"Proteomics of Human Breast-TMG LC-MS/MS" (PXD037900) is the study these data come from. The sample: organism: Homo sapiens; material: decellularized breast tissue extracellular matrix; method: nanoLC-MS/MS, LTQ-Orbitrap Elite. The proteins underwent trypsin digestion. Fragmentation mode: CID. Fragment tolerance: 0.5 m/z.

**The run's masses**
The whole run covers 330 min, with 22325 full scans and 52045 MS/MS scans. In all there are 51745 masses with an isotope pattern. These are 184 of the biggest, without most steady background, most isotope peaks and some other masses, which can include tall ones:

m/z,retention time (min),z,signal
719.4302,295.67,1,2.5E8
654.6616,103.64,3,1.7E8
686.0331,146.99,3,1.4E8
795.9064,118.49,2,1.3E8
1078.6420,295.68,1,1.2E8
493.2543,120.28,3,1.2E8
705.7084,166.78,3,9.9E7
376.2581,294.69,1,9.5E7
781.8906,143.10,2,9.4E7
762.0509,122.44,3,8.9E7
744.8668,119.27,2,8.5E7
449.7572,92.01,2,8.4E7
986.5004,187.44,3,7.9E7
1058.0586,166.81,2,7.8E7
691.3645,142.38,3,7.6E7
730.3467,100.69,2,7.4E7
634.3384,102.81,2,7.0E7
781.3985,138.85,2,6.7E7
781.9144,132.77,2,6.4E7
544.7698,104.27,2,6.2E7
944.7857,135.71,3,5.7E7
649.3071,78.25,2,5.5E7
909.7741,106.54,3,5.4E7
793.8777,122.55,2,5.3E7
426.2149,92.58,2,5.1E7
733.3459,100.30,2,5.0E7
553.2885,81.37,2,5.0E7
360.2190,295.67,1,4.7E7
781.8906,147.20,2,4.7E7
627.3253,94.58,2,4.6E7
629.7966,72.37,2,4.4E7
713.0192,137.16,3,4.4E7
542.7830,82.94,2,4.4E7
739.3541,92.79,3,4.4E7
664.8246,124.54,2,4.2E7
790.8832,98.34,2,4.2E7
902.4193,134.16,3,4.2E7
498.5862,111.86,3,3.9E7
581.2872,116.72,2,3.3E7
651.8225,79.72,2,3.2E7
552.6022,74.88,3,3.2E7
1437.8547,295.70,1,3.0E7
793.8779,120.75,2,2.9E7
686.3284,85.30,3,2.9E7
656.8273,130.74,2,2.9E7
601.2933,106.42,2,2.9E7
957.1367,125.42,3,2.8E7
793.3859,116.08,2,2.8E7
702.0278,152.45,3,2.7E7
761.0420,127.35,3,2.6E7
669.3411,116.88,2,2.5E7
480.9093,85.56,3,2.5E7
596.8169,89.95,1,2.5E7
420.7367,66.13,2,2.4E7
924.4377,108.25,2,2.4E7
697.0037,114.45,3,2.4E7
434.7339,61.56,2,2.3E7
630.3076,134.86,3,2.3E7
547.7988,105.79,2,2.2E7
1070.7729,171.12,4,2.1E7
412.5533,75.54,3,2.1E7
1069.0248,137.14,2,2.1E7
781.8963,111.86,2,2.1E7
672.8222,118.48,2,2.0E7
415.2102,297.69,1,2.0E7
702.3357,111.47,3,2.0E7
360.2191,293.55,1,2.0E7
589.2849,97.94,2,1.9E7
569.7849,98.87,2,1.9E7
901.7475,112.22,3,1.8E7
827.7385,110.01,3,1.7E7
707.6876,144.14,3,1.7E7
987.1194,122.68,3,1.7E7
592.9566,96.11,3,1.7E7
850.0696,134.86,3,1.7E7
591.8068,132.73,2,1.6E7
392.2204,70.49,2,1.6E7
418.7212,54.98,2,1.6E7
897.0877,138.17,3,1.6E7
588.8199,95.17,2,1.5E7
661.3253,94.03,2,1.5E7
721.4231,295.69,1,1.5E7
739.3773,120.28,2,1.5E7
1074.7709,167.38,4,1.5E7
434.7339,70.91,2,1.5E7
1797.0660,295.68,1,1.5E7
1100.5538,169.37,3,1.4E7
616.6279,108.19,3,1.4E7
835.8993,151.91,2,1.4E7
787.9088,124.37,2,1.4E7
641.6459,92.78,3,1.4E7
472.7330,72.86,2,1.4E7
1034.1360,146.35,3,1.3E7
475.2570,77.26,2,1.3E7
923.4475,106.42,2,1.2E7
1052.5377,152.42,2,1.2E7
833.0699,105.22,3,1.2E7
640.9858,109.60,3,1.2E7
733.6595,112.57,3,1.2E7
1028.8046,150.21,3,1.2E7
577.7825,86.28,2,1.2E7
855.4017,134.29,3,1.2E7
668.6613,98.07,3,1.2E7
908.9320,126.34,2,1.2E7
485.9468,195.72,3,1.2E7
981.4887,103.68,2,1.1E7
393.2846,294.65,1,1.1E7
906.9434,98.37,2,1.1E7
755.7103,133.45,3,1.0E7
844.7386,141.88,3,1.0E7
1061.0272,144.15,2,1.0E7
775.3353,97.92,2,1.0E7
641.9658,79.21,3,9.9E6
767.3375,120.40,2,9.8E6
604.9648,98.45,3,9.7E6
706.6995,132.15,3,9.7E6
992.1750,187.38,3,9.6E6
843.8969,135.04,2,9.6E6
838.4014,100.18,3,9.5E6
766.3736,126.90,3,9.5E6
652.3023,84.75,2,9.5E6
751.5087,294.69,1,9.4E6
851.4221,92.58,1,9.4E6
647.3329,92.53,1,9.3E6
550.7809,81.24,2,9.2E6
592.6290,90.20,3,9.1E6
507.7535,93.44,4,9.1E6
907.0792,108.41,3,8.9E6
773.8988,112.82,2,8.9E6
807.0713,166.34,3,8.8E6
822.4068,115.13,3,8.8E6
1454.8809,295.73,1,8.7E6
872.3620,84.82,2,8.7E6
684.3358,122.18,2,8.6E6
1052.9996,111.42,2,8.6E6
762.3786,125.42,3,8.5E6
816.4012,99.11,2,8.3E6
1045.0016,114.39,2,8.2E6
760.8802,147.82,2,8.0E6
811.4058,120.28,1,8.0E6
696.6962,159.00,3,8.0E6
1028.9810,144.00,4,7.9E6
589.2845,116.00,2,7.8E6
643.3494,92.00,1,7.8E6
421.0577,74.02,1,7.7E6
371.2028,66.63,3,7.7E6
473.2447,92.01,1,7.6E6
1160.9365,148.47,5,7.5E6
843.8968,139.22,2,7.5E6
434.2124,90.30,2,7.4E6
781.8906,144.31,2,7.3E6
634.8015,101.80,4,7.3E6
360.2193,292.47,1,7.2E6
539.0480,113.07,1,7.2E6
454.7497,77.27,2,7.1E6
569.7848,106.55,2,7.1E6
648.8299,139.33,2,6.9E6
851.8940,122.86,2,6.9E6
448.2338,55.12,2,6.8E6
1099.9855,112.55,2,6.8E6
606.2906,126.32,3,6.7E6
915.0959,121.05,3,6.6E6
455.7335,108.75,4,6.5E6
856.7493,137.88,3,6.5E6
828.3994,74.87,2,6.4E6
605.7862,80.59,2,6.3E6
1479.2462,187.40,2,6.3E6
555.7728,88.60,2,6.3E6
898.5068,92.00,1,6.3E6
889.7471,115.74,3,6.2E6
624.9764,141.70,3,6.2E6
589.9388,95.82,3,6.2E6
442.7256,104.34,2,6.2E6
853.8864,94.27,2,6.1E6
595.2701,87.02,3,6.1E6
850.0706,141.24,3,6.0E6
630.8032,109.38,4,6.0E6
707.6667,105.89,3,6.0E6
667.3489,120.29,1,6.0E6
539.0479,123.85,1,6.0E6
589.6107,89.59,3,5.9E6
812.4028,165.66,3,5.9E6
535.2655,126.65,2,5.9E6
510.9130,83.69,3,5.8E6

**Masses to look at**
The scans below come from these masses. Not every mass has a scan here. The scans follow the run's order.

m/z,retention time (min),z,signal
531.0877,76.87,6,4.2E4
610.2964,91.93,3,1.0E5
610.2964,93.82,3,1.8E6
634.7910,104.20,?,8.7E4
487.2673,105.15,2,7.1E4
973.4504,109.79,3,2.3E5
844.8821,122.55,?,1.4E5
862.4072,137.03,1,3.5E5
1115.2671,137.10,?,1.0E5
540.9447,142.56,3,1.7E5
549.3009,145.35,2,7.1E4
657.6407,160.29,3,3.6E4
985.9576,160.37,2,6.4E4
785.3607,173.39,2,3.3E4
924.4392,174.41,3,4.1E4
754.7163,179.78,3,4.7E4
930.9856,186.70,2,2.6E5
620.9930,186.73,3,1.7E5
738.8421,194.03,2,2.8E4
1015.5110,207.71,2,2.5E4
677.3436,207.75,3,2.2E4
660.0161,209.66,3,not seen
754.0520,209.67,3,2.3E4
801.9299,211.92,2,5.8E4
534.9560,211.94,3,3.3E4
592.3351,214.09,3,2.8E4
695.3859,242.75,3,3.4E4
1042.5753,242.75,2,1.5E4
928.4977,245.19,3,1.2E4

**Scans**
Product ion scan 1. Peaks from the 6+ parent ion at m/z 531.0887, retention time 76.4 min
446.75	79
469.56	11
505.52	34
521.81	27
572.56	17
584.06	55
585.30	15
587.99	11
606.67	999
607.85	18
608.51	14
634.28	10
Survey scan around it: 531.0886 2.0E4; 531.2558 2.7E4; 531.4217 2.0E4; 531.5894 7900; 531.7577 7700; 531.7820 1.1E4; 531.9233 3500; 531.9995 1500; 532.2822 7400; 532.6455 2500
Peak labels: 505.52 b11 2+
Ranking:
1) GSMGSP[Oxidation]GHQGPP[Oxidation]GSP[Oxidation]GIP[Oxidation]GIP[Oxidation]ADAVSFEEIKK (confidence 0.10)
2) GSM[Oxidation]GSP[Oxidation]GHQGPP[Oxidation]GSP[Oxidation]GIP[Oxidation]GIPADAVSFEEIKK (confidence 0.10)
3) GSMGSP[Oxidation]GHQGP[Oxidation]P[Oxidation]GSP[Oxidation]GIP[Oxidation]GIPADAVSFEEIKK (confidence 0.10)
Too few site-determining ions to place the modification firmly.

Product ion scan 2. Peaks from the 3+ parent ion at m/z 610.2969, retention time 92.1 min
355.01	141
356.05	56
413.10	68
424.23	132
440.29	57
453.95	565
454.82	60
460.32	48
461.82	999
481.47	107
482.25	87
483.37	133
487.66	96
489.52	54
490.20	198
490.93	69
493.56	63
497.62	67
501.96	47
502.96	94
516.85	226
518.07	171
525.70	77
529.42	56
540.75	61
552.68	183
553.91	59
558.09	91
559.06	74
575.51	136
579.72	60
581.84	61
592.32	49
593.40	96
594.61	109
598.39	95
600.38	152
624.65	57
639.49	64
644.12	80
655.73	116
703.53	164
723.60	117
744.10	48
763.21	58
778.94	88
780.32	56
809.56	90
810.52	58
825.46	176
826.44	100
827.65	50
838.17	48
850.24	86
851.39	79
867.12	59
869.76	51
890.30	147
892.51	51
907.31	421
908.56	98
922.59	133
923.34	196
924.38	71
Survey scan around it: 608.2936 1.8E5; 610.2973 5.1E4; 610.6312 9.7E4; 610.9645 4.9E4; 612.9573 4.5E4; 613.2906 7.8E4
Peak labels: 825.46 y9, 922.59 y10, 461.82 y10 2+, 490.20 y11 2+, 703.53 y16 2+, 424.23 b5, 907.31 b11, 453.95 b11 2+, 502.96 b12 2+, 826.44 y9 13C
Ranking:
1) VGPP[Oxidation]GPSGNAGPP[Oxidation]GPP[Oxidation]GP[Oxidation]AGK (confidence 0.15)
2) VGPP[Oxidation]GPSGNAGPP[Oxidation]GP[Oxidation]P[Oxidation]GPAGK (confidence 0.15)
Too few site-determining ions to place the modification firmly.

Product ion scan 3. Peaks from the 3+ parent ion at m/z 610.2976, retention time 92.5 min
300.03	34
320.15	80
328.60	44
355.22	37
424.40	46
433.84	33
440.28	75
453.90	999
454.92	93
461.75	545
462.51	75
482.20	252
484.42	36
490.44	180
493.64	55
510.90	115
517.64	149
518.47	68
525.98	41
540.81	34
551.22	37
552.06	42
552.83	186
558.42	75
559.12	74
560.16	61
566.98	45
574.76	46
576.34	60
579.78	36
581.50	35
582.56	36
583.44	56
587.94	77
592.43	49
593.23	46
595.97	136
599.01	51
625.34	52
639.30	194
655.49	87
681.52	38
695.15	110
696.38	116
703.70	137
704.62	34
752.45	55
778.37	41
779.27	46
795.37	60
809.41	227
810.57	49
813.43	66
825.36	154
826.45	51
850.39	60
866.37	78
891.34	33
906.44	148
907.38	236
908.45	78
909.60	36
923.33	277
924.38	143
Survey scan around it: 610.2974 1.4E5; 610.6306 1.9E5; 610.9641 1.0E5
Peak labels: 639.30 y7, 320.15 y7 2+, 696.38 y8, 809.41 y9, 906.44 y10, 453.90 y10 2+, 482.20 y11 2+, 517.64 y12 2+, 574.76 y13 2+, 695.15 y16 2+, 440.28 b5, 795.37 b9, 866.37 b10, 923.33 b11, 461.75 b11 2+, 510.90 b12 2+, 595.97 b14 2+, 810.57 y9 13C, 924.38 b11 13C
Ranking:
1) VGP[Oxidation]P[Oxidation]GPSGNAGPP[Oxidation]GPP[Oxidation]GPAGK (confidence 0.20)
2) VGPP[Oxidation]GP[Oxidation]SGNAGPP[Oxidation]GPP[Oxidation]GPAGK (confidence 0.10)
Too few site-determining ions to place the modification firmly.

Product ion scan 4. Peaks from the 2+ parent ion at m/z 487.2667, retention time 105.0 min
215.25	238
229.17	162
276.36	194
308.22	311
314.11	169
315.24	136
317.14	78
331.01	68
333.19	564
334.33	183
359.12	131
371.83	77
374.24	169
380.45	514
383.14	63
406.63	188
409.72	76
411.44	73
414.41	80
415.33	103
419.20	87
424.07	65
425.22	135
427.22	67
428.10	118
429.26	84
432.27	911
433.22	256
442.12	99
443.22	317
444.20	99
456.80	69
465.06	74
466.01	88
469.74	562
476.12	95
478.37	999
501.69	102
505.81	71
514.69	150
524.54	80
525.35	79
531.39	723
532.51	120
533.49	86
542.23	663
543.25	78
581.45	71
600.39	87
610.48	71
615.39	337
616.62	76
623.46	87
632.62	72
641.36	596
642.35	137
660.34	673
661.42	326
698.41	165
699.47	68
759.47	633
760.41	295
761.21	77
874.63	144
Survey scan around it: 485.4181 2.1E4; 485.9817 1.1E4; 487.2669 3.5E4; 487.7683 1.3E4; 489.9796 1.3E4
Peak labels: 333.19 y3, 432.27 y4, 531.39 y5, 660.34 y6, 759.47 y7, 380.45 y7 2+, 215.25 b2, 314.11 b3, 443.22 b4, 542.23 b5, 641.36 b6, 698.41 b7, 425.22 b4-H2O, 478.37 prec-H2O 2+, 433.22 y4 13C, 444.20 b4 13C, 532.51 y5 13C, 543.25 b5 13C, 661.42 y6 13C, 699.47 b7 13C, 760.41 y7 13C
Ranking:
1) VDVEVVGTR (confidence 0.99)

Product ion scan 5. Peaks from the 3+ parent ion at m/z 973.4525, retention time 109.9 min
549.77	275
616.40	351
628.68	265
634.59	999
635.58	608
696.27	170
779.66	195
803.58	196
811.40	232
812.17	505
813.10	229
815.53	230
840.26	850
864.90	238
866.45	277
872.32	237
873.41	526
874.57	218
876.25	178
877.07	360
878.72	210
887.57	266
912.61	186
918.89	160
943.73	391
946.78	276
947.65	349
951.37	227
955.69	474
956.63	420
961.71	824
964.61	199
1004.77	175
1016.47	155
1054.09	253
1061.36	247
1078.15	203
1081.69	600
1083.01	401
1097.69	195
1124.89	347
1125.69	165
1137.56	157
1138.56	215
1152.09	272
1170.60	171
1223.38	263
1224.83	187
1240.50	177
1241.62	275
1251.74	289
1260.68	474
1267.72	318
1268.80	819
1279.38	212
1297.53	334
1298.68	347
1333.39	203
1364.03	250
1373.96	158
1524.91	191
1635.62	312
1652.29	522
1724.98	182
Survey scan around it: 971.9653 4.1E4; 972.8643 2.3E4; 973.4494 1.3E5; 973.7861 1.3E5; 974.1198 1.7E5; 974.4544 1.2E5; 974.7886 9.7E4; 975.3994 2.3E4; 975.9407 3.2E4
Peak labels: 815.53 y8, 872.32 y9, 1097.69 y11, 1267.72 y13, 634.59 y13 2+, 1524.91 y16, 811.40 y17 2+, 840.26 y18 2+, 918.89 y20 2+, 947.65 y21 2+, 1124.89 y25 2+, 1240.50 b15, 1297.53 b16, 866.45 y19-H2O 2+, 1137.56 y12-NH3 or b27-H2O 2+
Ranking:
1) GPTGSP[Oxidation]GTSGPP[Oxidation]GSAGPP[Oxidation]GSP[Oxidation]GPQGSTGPQGIR (confidence 0.30)

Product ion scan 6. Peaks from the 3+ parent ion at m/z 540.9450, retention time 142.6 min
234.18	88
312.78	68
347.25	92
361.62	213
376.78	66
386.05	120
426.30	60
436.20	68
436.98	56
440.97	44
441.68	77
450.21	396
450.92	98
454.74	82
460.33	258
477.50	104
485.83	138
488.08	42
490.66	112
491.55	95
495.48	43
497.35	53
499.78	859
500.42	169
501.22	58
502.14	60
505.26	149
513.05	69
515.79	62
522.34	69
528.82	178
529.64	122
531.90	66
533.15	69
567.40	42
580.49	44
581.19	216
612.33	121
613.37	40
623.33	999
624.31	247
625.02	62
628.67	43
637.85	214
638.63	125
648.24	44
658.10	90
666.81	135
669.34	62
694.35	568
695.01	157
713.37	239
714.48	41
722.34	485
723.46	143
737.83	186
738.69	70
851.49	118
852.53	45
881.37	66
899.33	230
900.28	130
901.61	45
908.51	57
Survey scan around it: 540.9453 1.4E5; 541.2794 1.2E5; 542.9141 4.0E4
Peak labels: 234.18 y2, 347.25 y3, 460.33 y4, 623.33 y5, 722.34 y6, 851.49 y7, 426.30 y7 2+, 908.51 y8, 454.74 y8 2+, 505.26 y9 2+, 612.33 b5, 713.37 b6, 386.05 b7 2+, 899.33 b8, 450.21 b8 2+, 499.78 b9 2+, 581.19 b10 2+, 637.85 b11 2+, 737.83 b13 2+, 881.37 b8-H2O, 694.35 b12 2+ or y12 2+, 613.37 b5 13C, 624.31 y5 13C, 714.48 b6 13C, 723.46 y6 13C, 852.53 y7 13C, 900.28 b8 13C
Ranking:
1) PHTEFTGEVYILSK (confidence 0.99)

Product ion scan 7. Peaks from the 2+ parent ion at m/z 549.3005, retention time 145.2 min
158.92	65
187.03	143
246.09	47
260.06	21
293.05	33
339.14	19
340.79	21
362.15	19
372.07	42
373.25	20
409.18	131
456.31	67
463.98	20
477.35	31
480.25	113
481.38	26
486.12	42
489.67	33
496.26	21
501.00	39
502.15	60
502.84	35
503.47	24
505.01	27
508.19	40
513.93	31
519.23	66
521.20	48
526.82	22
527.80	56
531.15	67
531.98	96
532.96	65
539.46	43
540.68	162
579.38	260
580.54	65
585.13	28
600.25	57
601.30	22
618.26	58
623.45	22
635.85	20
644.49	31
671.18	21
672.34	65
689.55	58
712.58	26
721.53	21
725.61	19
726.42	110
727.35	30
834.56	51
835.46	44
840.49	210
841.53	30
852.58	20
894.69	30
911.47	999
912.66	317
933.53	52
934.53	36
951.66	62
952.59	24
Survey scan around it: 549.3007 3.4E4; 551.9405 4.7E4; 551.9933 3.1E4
Peak labels: 246.09 y2, 409.18 y3, 480.25 y4, 579.38 y5, 726.42 y6, 840.49 y7, 911.47 y8, 187.03 b2, 372.07 b4, 519.23 b5, 618.26 b6, 502.15 b5-NH3, 600.25 b6-H2O, 672.34 b7-NH3, 933.53 b9-H2O, 481.38 y4 13C, 580.54 y5 13C, 727.35 y6 13C, 841.53 y7 13C, 912.66 y8 13C
Ranking:
1) SVANFVAYVK (confidence 0.99)

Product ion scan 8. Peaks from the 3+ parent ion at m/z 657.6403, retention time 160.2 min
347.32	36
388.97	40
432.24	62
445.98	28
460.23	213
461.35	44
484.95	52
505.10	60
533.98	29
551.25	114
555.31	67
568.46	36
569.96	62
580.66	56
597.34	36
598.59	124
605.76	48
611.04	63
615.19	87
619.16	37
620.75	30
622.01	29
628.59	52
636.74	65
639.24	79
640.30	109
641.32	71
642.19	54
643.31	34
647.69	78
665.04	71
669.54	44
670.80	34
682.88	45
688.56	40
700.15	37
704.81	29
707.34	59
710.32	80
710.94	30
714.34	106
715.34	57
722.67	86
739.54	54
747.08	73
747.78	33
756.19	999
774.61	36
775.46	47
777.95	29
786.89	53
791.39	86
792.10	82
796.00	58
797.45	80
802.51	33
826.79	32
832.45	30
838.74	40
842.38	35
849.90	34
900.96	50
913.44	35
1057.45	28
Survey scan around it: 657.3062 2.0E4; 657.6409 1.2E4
Peak labels: 551.25 y5, 714.34 y6, 842.38 y7, 913.44 y8, 598.59 y11 2+, 756.19 y14 2+, 791.39 y15 2+, 460.23 b5, 775.46 b8, 832.45 b9, 1057.45 b11, 461.35 b5 13C, 715.34 y6 13C
Ranking:
1) LGFAAPMSGPQAQYGTDMK with an M+1 precursor (confidence 0.99)

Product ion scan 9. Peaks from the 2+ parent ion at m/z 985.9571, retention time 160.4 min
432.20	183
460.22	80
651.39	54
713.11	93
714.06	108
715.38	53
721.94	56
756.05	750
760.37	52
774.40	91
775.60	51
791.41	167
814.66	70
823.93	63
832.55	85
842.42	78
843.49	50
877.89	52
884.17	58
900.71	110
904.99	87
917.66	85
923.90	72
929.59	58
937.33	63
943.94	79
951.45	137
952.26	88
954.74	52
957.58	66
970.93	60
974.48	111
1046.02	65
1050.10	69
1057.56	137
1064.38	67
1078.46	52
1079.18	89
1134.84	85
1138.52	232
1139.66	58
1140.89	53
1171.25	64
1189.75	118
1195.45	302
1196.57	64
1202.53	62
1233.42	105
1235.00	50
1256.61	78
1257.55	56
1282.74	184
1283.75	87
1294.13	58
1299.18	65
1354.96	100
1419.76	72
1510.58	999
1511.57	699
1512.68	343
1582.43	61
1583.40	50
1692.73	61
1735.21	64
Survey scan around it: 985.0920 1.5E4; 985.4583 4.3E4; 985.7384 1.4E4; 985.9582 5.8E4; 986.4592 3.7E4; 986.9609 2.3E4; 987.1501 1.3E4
Peak labels: 714.06 y6, 842.42 y7, 1138.52 y10, 1195.45 y11, 1282.74 y12, 1510.58 y14, 756.05 y14 2+, 791.41 y15 2+, 900.71 y17 2+, 460.22 b5, 832.55 b9, 929.59 b10, 1057.56 b11, 1256.61 b13, 1419.76 b14, 1692.73 b17, 432.20 a5, 843.49 y7 13C, 1139.66 y10 13C, 1196.57 y11 13C, 1257.55 b13 13C, 1283.75 y12 13C, 1511.57 y14 13C
Ranking:
1) LGFAAPMSGPQAQYGTDMK with an M+1 precursor (confidence 0.99)

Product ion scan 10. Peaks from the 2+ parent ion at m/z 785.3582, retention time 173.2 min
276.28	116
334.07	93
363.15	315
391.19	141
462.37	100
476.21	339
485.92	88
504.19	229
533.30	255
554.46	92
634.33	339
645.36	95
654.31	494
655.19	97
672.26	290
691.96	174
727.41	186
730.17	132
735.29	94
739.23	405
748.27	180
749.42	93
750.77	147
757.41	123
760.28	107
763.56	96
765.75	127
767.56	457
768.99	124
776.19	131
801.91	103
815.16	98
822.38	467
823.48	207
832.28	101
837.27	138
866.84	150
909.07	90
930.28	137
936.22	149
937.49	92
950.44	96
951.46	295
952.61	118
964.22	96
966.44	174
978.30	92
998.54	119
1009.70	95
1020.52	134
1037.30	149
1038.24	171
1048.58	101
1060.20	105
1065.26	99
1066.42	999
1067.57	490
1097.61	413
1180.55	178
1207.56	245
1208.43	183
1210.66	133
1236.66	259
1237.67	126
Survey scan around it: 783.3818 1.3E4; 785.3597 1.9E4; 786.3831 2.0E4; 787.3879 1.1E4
Peak labels: 276.28 y2, 363.15 y3, 476.21 y4, 533.30 y5, 634.33 y6, 822.38 y8, 951.46 y9, 1066.42 y10, 1236.66 y12, 654.31 y13 2+, 334.07 b3, 391.19 b4, 504.19 b5, 748.27 b7, 936.22 b9, 1037.30 b10, 1207.56 b12, 776.19 prec-H2O 2+, 749.42 b7 13C, 823.48 y8 13C, 952.61 y9 13C, 1067.57 y10 13C, 1208.43 b12 13C, 1237.67 y12 13C
Ranking:
1) DFAGIDEGMTGLSTR (confidence 0.99)

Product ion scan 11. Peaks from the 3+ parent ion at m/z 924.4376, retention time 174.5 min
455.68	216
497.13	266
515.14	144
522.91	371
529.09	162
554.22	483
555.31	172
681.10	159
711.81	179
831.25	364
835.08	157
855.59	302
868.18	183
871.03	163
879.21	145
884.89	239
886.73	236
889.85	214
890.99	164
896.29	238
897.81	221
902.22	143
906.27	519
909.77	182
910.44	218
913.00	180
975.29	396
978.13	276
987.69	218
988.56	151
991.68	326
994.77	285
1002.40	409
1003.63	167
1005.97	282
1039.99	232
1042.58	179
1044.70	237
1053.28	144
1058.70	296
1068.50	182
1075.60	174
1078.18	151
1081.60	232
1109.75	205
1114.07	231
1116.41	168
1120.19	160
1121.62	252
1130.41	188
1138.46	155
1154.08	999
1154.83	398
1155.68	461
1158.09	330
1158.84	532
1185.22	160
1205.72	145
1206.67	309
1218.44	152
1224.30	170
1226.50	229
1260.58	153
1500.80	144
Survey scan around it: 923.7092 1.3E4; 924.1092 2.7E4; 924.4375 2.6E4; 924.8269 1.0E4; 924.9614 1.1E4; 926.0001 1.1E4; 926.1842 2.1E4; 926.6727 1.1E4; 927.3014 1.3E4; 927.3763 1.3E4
Peak labels: no ion series assigned
Ranking: not identified

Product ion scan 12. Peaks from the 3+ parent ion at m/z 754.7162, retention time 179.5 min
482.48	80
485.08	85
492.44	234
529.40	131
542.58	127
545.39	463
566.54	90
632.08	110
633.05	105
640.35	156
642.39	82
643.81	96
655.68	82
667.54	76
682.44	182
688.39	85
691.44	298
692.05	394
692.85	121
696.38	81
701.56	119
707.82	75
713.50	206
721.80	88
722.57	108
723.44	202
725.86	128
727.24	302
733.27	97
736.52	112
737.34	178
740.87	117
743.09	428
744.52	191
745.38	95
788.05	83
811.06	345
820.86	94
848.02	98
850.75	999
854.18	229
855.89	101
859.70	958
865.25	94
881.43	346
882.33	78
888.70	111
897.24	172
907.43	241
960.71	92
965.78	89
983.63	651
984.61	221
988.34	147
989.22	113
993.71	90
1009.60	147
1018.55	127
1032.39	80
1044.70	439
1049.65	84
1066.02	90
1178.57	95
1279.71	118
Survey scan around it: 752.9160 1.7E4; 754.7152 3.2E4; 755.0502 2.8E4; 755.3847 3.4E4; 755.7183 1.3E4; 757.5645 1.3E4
Peak labels: 529.40 y4, 983.63 y8, 492.44 y8 2+, 691.44 y12 2+, 727.24 y13 2+, 859.70 y16 2+, 1009.60 y19 2+, 1066.02 y20 2+, 545.39 b5, 881.43 b9, 1049.65 b11, 1178.57 b12, 1279.71 b13, 640.35 b13 2+, 988.34 b19 2+, 1044.70 b20 2+, 642.39 y5 or b6, 811.06 y15 2+ or b16 2+, 882.33 b9 13C, 984.61 y8 13C
Ranking:
1) MIDANPPAAPAETPEDIQLLR (confidence 0.99)

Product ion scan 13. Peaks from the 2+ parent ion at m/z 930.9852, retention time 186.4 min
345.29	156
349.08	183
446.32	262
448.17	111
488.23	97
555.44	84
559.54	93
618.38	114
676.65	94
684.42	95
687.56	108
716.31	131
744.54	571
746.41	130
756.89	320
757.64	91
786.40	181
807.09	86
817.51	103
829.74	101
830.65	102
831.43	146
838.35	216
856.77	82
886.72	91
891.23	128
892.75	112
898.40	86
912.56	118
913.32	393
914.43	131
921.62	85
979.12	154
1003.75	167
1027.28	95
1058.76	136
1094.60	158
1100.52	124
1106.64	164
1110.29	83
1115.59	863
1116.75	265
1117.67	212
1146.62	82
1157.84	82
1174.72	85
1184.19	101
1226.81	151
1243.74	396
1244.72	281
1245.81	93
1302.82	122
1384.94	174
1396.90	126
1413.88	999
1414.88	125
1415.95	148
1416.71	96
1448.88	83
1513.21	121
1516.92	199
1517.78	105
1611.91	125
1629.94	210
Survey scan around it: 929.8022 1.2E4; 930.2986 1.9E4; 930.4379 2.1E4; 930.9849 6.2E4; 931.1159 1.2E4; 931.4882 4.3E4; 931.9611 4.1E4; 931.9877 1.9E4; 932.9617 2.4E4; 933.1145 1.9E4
Peak labels: 345.29 y3, 446.32 y4, 559.54 y5, 687.56 y6, 744.54 y7, 1058.76 y9, 1115.59 y10, 1243.74 y11, 1413.88 y13, 756.89 y14 2+, 448.17 b4, 618.38 b6, 746.41 b7, 1174.72 b11, 1302.82 b12, 1516.92 b14, 1629.94 b15, 912.56 y8-H2O, 488.23 b5-NH3, 786.40 b8-NH3, 1100.52 b10-NH3, 1611.91 b15-H2O, 1146.62 a11, 1116.75 y10 13C, 1244.72 y11 13C, 1414.88 y13 13C, 1517.78 b14 13C
Ranking:
1) NAYVGLQGQWGQLTLGR (confidence 0.99)

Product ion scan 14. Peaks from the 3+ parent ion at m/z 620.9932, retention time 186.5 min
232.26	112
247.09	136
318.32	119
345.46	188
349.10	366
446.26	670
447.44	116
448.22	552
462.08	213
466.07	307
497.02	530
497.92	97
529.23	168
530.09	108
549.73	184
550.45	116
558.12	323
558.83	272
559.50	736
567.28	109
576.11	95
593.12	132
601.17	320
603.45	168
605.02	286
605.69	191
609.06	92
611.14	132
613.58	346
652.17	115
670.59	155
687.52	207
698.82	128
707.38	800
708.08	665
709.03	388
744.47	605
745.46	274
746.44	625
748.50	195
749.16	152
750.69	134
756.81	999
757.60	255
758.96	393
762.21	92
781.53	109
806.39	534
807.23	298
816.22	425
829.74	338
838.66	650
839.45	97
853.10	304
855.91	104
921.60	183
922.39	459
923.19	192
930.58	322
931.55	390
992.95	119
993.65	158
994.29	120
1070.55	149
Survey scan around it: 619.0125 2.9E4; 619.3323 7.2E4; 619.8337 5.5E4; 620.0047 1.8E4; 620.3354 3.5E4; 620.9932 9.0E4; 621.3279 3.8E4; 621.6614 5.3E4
Same neutral mass as scan 13, at another charge and at about the same time. Shared peaks include that scan's b4, b7, y4, y6, y7 and y14 2+.
Peak labels: 232.26 y2, 446.26 y4, 687.52 y6, 744.47 y7, 930.58 y8, 558.12 y10 2+, 707.38 y13 2+, 756.81 y14 2+, 838.66 y15 2+, 349.10 b3, 448.22 b4, 746.44 b7, 931.55 b9, 652.17 b12 2+, 758.96 b14 2+, 550.45 b10-H2O 2+, 466.07 y8 2+ or b9 2+, 559.50 b10 2+ or y5, 447.44 y4 13C, 745.46 y7 13C
Ranking:
1) NAYVGLQGQWGQLTLGR (confidence 0.99)

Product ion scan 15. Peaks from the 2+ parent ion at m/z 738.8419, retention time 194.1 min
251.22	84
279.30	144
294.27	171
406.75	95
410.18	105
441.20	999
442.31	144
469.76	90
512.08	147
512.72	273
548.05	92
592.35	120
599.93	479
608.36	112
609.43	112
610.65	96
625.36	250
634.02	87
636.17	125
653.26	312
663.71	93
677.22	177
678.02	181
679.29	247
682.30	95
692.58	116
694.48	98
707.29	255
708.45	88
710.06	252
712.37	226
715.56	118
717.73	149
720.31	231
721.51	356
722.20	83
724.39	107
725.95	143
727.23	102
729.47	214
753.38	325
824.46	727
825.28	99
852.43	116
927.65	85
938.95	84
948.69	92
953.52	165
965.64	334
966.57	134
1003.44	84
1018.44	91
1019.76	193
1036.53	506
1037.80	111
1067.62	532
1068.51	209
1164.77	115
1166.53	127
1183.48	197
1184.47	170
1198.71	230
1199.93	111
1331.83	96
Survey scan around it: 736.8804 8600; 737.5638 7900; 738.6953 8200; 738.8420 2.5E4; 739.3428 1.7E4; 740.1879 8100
Peak labels: 294.27 y2, 441.20 y3, 625.36 y5, 753.38 y6, 824.46 y7, 953.52 y8, 1067.62 y9, 1198.71 y10, 599.93 y10 2+, 279.30 b2, 410.18 b3, 653.26 b5, 724.39 b6, 852.43 b7, 965.64 b8, 1036.53 b9, 1183.48 b10, 608.36 y5-NH3, 636.17 b5-NH3, 707.29 b6-NH3, 1018.44 b9-H2O, 1166.53 b10-NH3, 251.22 a2, 442.31 y3 13C, 708.45 b6-NH3 13C, 825.28 y7 13C, 966.57 b8 13C, 1068.51 y9 13C, 1184.47 b10 13C
Ranking:
1) DYMNEAQLAFFK (confidence 0.99)

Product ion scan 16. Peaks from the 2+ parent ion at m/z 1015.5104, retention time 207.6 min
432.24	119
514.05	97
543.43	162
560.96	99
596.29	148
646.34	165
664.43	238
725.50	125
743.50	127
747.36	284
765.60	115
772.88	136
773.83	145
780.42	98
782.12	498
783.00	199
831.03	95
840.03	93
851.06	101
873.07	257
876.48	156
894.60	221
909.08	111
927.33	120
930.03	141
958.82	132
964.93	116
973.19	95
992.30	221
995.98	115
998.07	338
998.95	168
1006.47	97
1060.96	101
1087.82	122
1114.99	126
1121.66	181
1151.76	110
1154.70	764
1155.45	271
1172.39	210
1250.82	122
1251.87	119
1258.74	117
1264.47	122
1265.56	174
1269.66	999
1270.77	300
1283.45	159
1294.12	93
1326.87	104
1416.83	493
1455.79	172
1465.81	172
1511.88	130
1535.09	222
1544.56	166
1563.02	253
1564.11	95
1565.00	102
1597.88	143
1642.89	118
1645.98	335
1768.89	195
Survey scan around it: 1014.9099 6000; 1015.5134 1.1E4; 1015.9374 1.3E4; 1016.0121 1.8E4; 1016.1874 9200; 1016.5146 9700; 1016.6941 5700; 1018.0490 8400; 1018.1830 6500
Peak labels: 432.24 y4, 646.34 y6, 747.36 y7, 894.60 y8, 1154.70 y10, 1269.66 y11, 1416.83 y12, 1544.56 y13, 772.88 y13 2+, 1645.98 y14, 873.07 y15 2+, 876.48 b8, 1768.89 b16, 596.29 b6-H2O, 743.50 b7-H2O, 1265.56 b11-H2O, 1465.81 b13-H2O, 1006.47 prec-H2O 2+, 1270.77 y11 13C
Ranking:
1) TIAVTQFDPYFTVDGISR (confidence 0.99)

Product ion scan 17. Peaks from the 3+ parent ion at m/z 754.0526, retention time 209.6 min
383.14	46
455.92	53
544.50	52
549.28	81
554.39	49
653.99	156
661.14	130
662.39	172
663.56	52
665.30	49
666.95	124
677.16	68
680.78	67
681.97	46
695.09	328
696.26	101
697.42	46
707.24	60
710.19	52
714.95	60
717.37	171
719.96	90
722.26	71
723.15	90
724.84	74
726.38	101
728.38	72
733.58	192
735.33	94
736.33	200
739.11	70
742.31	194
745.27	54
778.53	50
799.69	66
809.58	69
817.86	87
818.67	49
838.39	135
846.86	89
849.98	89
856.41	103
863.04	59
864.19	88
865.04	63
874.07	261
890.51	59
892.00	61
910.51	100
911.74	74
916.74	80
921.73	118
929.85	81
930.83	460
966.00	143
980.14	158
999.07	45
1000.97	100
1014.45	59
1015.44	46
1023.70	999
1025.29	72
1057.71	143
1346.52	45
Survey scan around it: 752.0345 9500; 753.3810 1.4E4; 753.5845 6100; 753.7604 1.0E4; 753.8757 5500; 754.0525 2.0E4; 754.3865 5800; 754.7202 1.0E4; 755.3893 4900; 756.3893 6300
Peak labels: 549.28 y5, 662.39 y6, 809.58 y7, 910.51 y8, 455.92 y8 2+, 838.39 y15 2+, 874.07 y16 2+, 930.83 y17 2+, 980.14 y18 2+, 653.99 y18 3+, 1023.70 y19 2+, 722.26 b7, 726.38 b14 2+, 856.41 b16 2+, 929.85 b17 2+, 1000.97 b19 2+, 1057.71 b20 2+, 383.14 b4-H2O, 666.95 b13-H2O 2+, 717.37 b14-H2O 2+, 663.56 y6 13C
Ranking:
1) DVSVLAHPGSEEETFLFAAIK (confidence 0.99)

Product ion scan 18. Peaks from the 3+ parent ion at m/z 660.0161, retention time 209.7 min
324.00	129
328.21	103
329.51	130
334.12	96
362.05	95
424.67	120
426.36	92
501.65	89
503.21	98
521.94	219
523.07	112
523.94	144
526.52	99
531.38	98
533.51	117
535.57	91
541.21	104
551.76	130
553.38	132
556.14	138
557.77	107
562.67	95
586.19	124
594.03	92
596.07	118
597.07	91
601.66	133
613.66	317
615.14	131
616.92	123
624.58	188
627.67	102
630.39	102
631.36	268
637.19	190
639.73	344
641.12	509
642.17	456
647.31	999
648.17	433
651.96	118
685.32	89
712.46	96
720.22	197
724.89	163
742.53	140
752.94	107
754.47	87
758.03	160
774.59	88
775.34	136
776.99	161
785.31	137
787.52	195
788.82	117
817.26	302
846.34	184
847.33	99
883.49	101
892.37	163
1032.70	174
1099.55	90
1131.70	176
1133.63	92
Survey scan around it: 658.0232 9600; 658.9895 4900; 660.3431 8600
Peak labels: 647.31 y5, 775.34 y6, 846.34 y7, 776.99 y13 2+, 817.26 b7, 501.65 b9 2+, 648.17 y5 13C, 847.33 y7 13C
Ranking:
1) VIVINMFQGEAQPFIDR with an M+1 precursor (confidence 0.75)

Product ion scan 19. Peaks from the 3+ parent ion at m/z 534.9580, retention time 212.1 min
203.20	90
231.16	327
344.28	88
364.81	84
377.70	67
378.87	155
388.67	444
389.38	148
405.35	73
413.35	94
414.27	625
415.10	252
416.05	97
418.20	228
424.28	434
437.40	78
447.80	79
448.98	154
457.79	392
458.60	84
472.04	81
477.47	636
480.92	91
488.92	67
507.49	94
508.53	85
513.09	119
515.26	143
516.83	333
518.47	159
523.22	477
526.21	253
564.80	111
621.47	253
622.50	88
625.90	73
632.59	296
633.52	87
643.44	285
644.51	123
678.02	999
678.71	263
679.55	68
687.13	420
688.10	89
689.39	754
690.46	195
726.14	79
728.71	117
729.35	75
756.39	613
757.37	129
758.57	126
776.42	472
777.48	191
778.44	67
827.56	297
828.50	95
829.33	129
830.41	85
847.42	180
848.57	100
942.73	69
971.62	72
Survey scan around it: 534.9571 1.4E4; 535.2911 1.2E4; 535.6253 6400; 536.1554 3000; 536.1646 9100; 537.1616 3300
Peak labels: 418.20 y4, 632.59 y6, 689.39 y7, 776.42 y8, 388.67 y8 2+, 847.42 y9, 424.28 y9 2+, 480.92 y10 2+, 687.13 y14 2+, 231.16 b2, 344.28 b3, 643.44 b6, 756.39 b7, 827.56 b8, 414.27 b8 2+, 457.79 b9 2+, 971.62 b10, 729.35 b15 2+, 515.26 y5-H2O, 405.35 b8-H2O 2+, 448.98 b9-H2O 2+, 477.47 b10-H2O 2+, 203.20 a2, 678.02 y14-H2O 2+ or b14 2+, 633.52 y6 13C, 644.51 b6 13C, 690.46 y7 13C, 757.37 b7 13C, 777.48 y8 13C, 828.50 b8 13C, 848.57 y9 13C
Ranking:
1) TELIDAIASGVDGLTK (confidence 0.99)

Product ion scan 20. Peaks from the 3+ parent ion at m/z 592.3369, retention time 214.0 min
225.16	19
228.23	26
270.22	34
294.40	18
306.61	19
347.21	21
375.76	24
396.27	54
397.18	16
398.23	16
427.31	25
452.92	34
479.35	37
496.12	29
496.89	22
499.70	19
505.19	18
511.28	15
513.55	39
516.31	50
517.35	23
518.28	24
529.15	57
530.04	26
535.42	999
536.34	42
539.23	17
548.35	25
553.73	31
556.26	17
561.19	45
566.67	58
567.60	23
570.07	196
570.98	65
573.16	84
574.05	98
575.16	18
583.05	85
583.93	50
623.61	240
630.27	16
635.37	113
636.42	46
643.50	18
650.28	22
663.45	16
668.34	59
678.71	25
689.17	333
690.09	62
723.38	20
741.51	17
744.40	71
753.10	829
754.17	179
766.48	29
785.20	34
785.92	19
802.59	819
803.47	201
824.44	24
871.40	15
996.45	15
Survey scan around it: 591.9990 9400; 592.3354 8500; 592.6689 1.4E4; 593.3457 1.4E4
Peak labels: 635.37 y5, 396.27 y6 2+, 452.92 y7 2+, 623.61 y10 2+, 689.17 y11 2+, 753.10 y12 2+, 802.59 y13 2+, 535.42 y13 3+, 573.16 y14 3+, 270.22 b3, 529.15 b5, 570.07 b10 2+, 668.34 b12 2+, 530.04 b5 13C, 636.42 y5 13C
Ranking:
1) GIVQMLDLLRPVYEK with an M+1 precursor (confidence 0.99)

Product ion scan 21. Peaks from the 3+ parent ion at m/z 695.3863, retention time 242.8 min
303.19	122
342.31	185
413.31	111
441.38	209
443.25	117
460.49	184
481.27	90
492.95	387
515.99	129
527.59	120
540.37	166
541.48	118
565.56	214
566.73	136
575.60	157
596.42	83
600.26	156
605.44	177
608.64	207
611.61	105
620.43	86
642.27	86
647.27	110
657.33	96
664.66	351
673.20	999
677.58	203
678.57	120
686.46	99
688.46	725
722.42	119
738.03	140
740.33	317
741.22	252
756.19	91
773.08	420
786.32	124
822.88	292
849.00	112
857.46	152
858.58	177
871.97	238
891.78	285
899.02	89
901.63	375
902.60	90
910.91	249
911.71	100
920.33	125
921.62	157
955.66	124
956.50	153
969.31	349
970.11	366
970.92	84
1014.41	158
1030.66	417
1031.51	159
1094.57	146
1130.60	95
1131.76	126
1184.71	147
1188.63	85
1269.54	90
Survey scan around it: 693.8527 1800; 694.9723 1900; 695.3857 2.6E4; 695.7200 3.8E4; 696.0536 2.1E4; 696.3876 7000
Peak labels: 460.49 y4, 688.46 y6, 901.63 y8, 1030.66 y9, 515.99 y9 2+, 565.56 y10 2+, 673.20 y12 2+, 773.08 y14 2+, 871.97 y16 2+, 921.62 y17 2+, 342.31 b3, 441.38 b4, 540.37 b5, 955.66 b9, 920.33 b17 2+, 969.31 b18 2+, 413.31 a4, 902.60 y8 13C, 1031.51 y9 13C
Ranking:
1) IEVVVAESQVENVIDTIVK (confidence 0.99)

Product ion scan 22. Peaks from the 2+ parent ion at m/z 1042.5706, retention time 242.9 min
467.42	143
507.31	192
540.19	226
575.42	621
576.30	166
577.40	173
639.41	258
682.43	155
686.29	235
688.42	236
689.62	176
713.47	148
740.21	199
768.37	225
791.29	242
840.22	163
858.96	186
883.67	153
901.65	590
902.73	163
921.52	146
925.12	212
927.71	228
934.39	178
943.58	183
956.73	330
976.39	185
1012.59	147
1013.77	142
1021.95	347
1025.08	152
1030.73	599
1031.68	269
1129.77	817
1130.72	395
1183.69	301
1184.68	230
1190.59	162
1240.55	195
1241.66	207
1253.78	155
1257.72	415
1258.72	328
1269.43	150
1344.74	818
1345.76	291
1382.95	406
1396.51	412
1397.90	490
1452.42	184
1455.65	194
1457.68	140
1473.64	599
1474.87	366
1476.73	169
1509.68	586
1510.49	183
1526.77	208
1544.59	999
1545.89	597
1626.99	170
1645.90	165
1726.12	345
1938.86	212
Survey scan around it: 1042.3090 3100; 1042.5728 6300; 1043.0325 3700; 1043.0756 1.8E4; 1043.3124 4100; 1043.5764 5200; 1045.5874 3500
The same neutral mass as scan 21, at another charge and at about the same time. Recurring here: scan 21's b5, y6, y8, y9 and y17 2+.
Peak labels: 575.42 y5, 688.42 y6, 901.65 y8, 1030.73 y9, 1129.77 y10, 1257.72 y11, 1344.74 y12, 1473.64 y13, 1544.59 y14, 921.52 y17 2+, 540.19 b5, 740.21 b7, 1183.69 b11, 1396.51 b13, 1509.68 b14, 1726.12 b16, 883.67 y8-H2O, 1012.59 y9-H2O, 1526.77 y14-H2O, 576.30 y5 13C, 902.73 y8 13C, 1031.68 y9 13C, 1130.72 y10 13C, 1184.68 b11 13C, 1258.72 y11 13C, 1345.76 y12 13C, 1510.49 b14 13C
Ranking:
1) IEVVVAESQVENVIDTIVK (confidence 0.99)

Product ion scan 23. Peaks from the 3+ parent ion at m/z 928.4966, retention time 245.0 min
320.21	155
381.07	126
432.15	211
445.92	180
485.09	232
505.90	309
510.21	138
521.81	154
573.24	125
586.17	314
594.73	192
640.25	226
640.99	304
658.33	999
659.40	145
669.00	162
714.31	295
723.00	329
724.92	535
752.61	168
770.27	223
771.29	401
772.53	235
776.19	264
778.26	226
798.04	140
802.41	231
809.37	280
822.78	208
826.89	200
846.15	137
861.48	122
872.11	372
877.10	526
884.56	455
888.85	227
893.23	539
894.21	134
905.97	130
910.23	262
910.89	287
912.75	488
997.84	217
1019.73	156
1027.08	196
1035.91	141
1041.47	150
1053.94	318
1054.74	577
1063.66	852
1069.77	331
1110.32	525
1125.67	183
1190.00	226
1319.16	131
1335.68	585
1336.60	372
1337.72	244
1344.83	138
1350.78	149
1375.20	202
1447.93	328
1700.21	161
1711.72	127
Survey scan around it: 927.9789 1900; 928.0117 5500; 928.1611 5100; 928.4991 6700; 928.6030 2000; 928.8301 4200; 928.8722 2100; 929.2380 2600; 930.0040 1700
Peak labels: 658.33 y5, 771.29 y6, 884.56 y7, 1069.77 y10, 1350.78 y13, 1447.93 y14, 798.04 y15 2+, 714.31 b6, 1041.47 b9, 594.73 b10 2+, 1335.68 b11, 752.61 b13 2+, 893.23 b16 2+, 1319.16 b24 2+, 997.84 b19-H2O 2+, 640.25 y12 2+ or y5-H2O, 912.75 b8 or b17-H2O 2+, 659.40 y5 13C, 1336.60 b11 13C
Ranking:
1) TIREDVPTEFFPAPLAGGLIPWIDK with an M+1 precursor (confidence 0.99)

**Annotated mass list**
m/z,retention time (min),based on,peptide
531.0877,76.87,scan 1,GSMGSP[Oxidation]GHQGPP[Oxidation]GSP[Oxidation]GIP[Oxidation]GIP[Oxidation]ADAVSFEEIKK (only a guess)
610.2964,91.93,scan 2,VGPP[Oxidation]GPSGNAGPP[Oxidation]GPP[Oxidation]GP[Oxidation]AGK (only a guess)
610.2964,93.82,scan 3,VGP[Oxidation]P[Oxidation]GPSGNAGPP[Oxidation]GPP[Oxidation]GPAGK (only a guess)
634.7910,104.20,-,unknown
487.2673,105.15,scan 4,VDVEVVGTR
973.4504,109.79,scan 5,GPTGSP[Oxidation]GTSGPP[Oxidation]GSAGPP[Oxidation]GSP[Oxidation]GPQGSTGPQGIR (only a guess)
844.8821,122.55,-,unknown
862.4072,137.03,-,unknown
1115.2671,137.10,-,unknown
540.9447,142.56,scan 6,PHTEFTGEVYILSK
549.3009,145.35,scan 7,SVANFVAYVK
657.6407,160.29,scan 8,LGFAAPMSGPQAQYGTDMK with an M+1 precursor
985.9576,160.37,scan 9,LGFAAPMSGPQAQYGTDMK with an M+1 precursor
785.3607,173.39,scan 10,DFAGIDEGMTGLSTR
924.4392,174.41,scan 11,unknown
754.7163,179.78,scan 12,MIDANPPAAPAETPEDIQLLR
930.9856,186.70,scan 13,NAYVGLQGQWGQLTLGR
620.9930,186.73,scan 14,NAYVGLQGQWGQLTLGR
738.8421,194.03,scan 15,DYMNEAQLAFFK
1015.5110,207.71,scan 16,TIAVTQFDPYFTVDGISR
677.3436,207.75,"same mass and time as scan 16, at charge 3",TIAVTQFDPYFTVDGISR
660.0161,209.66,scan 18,VIVINMFQGEAQPFIDR with an M+1 precursor (uncertain)
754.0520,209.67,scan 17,DVSVLAHPGSEEETFLFAAIK
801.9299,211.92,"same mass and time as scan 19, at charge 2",TELIDAIASGVDGLTK
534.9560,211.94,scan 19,TELIDAIASGVDGLTK
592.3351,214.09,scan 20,GIVQMLDLLRPVYEK with an M+1 precursor
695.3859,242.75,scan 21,IEVVVAESQVENVIDTIVK
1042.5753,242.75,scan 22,IEVVVAESQVENVIDTIVK
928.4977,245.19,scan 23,TIREDVPTEFFPAPLAGGLIPWIDK with an M+1 precursor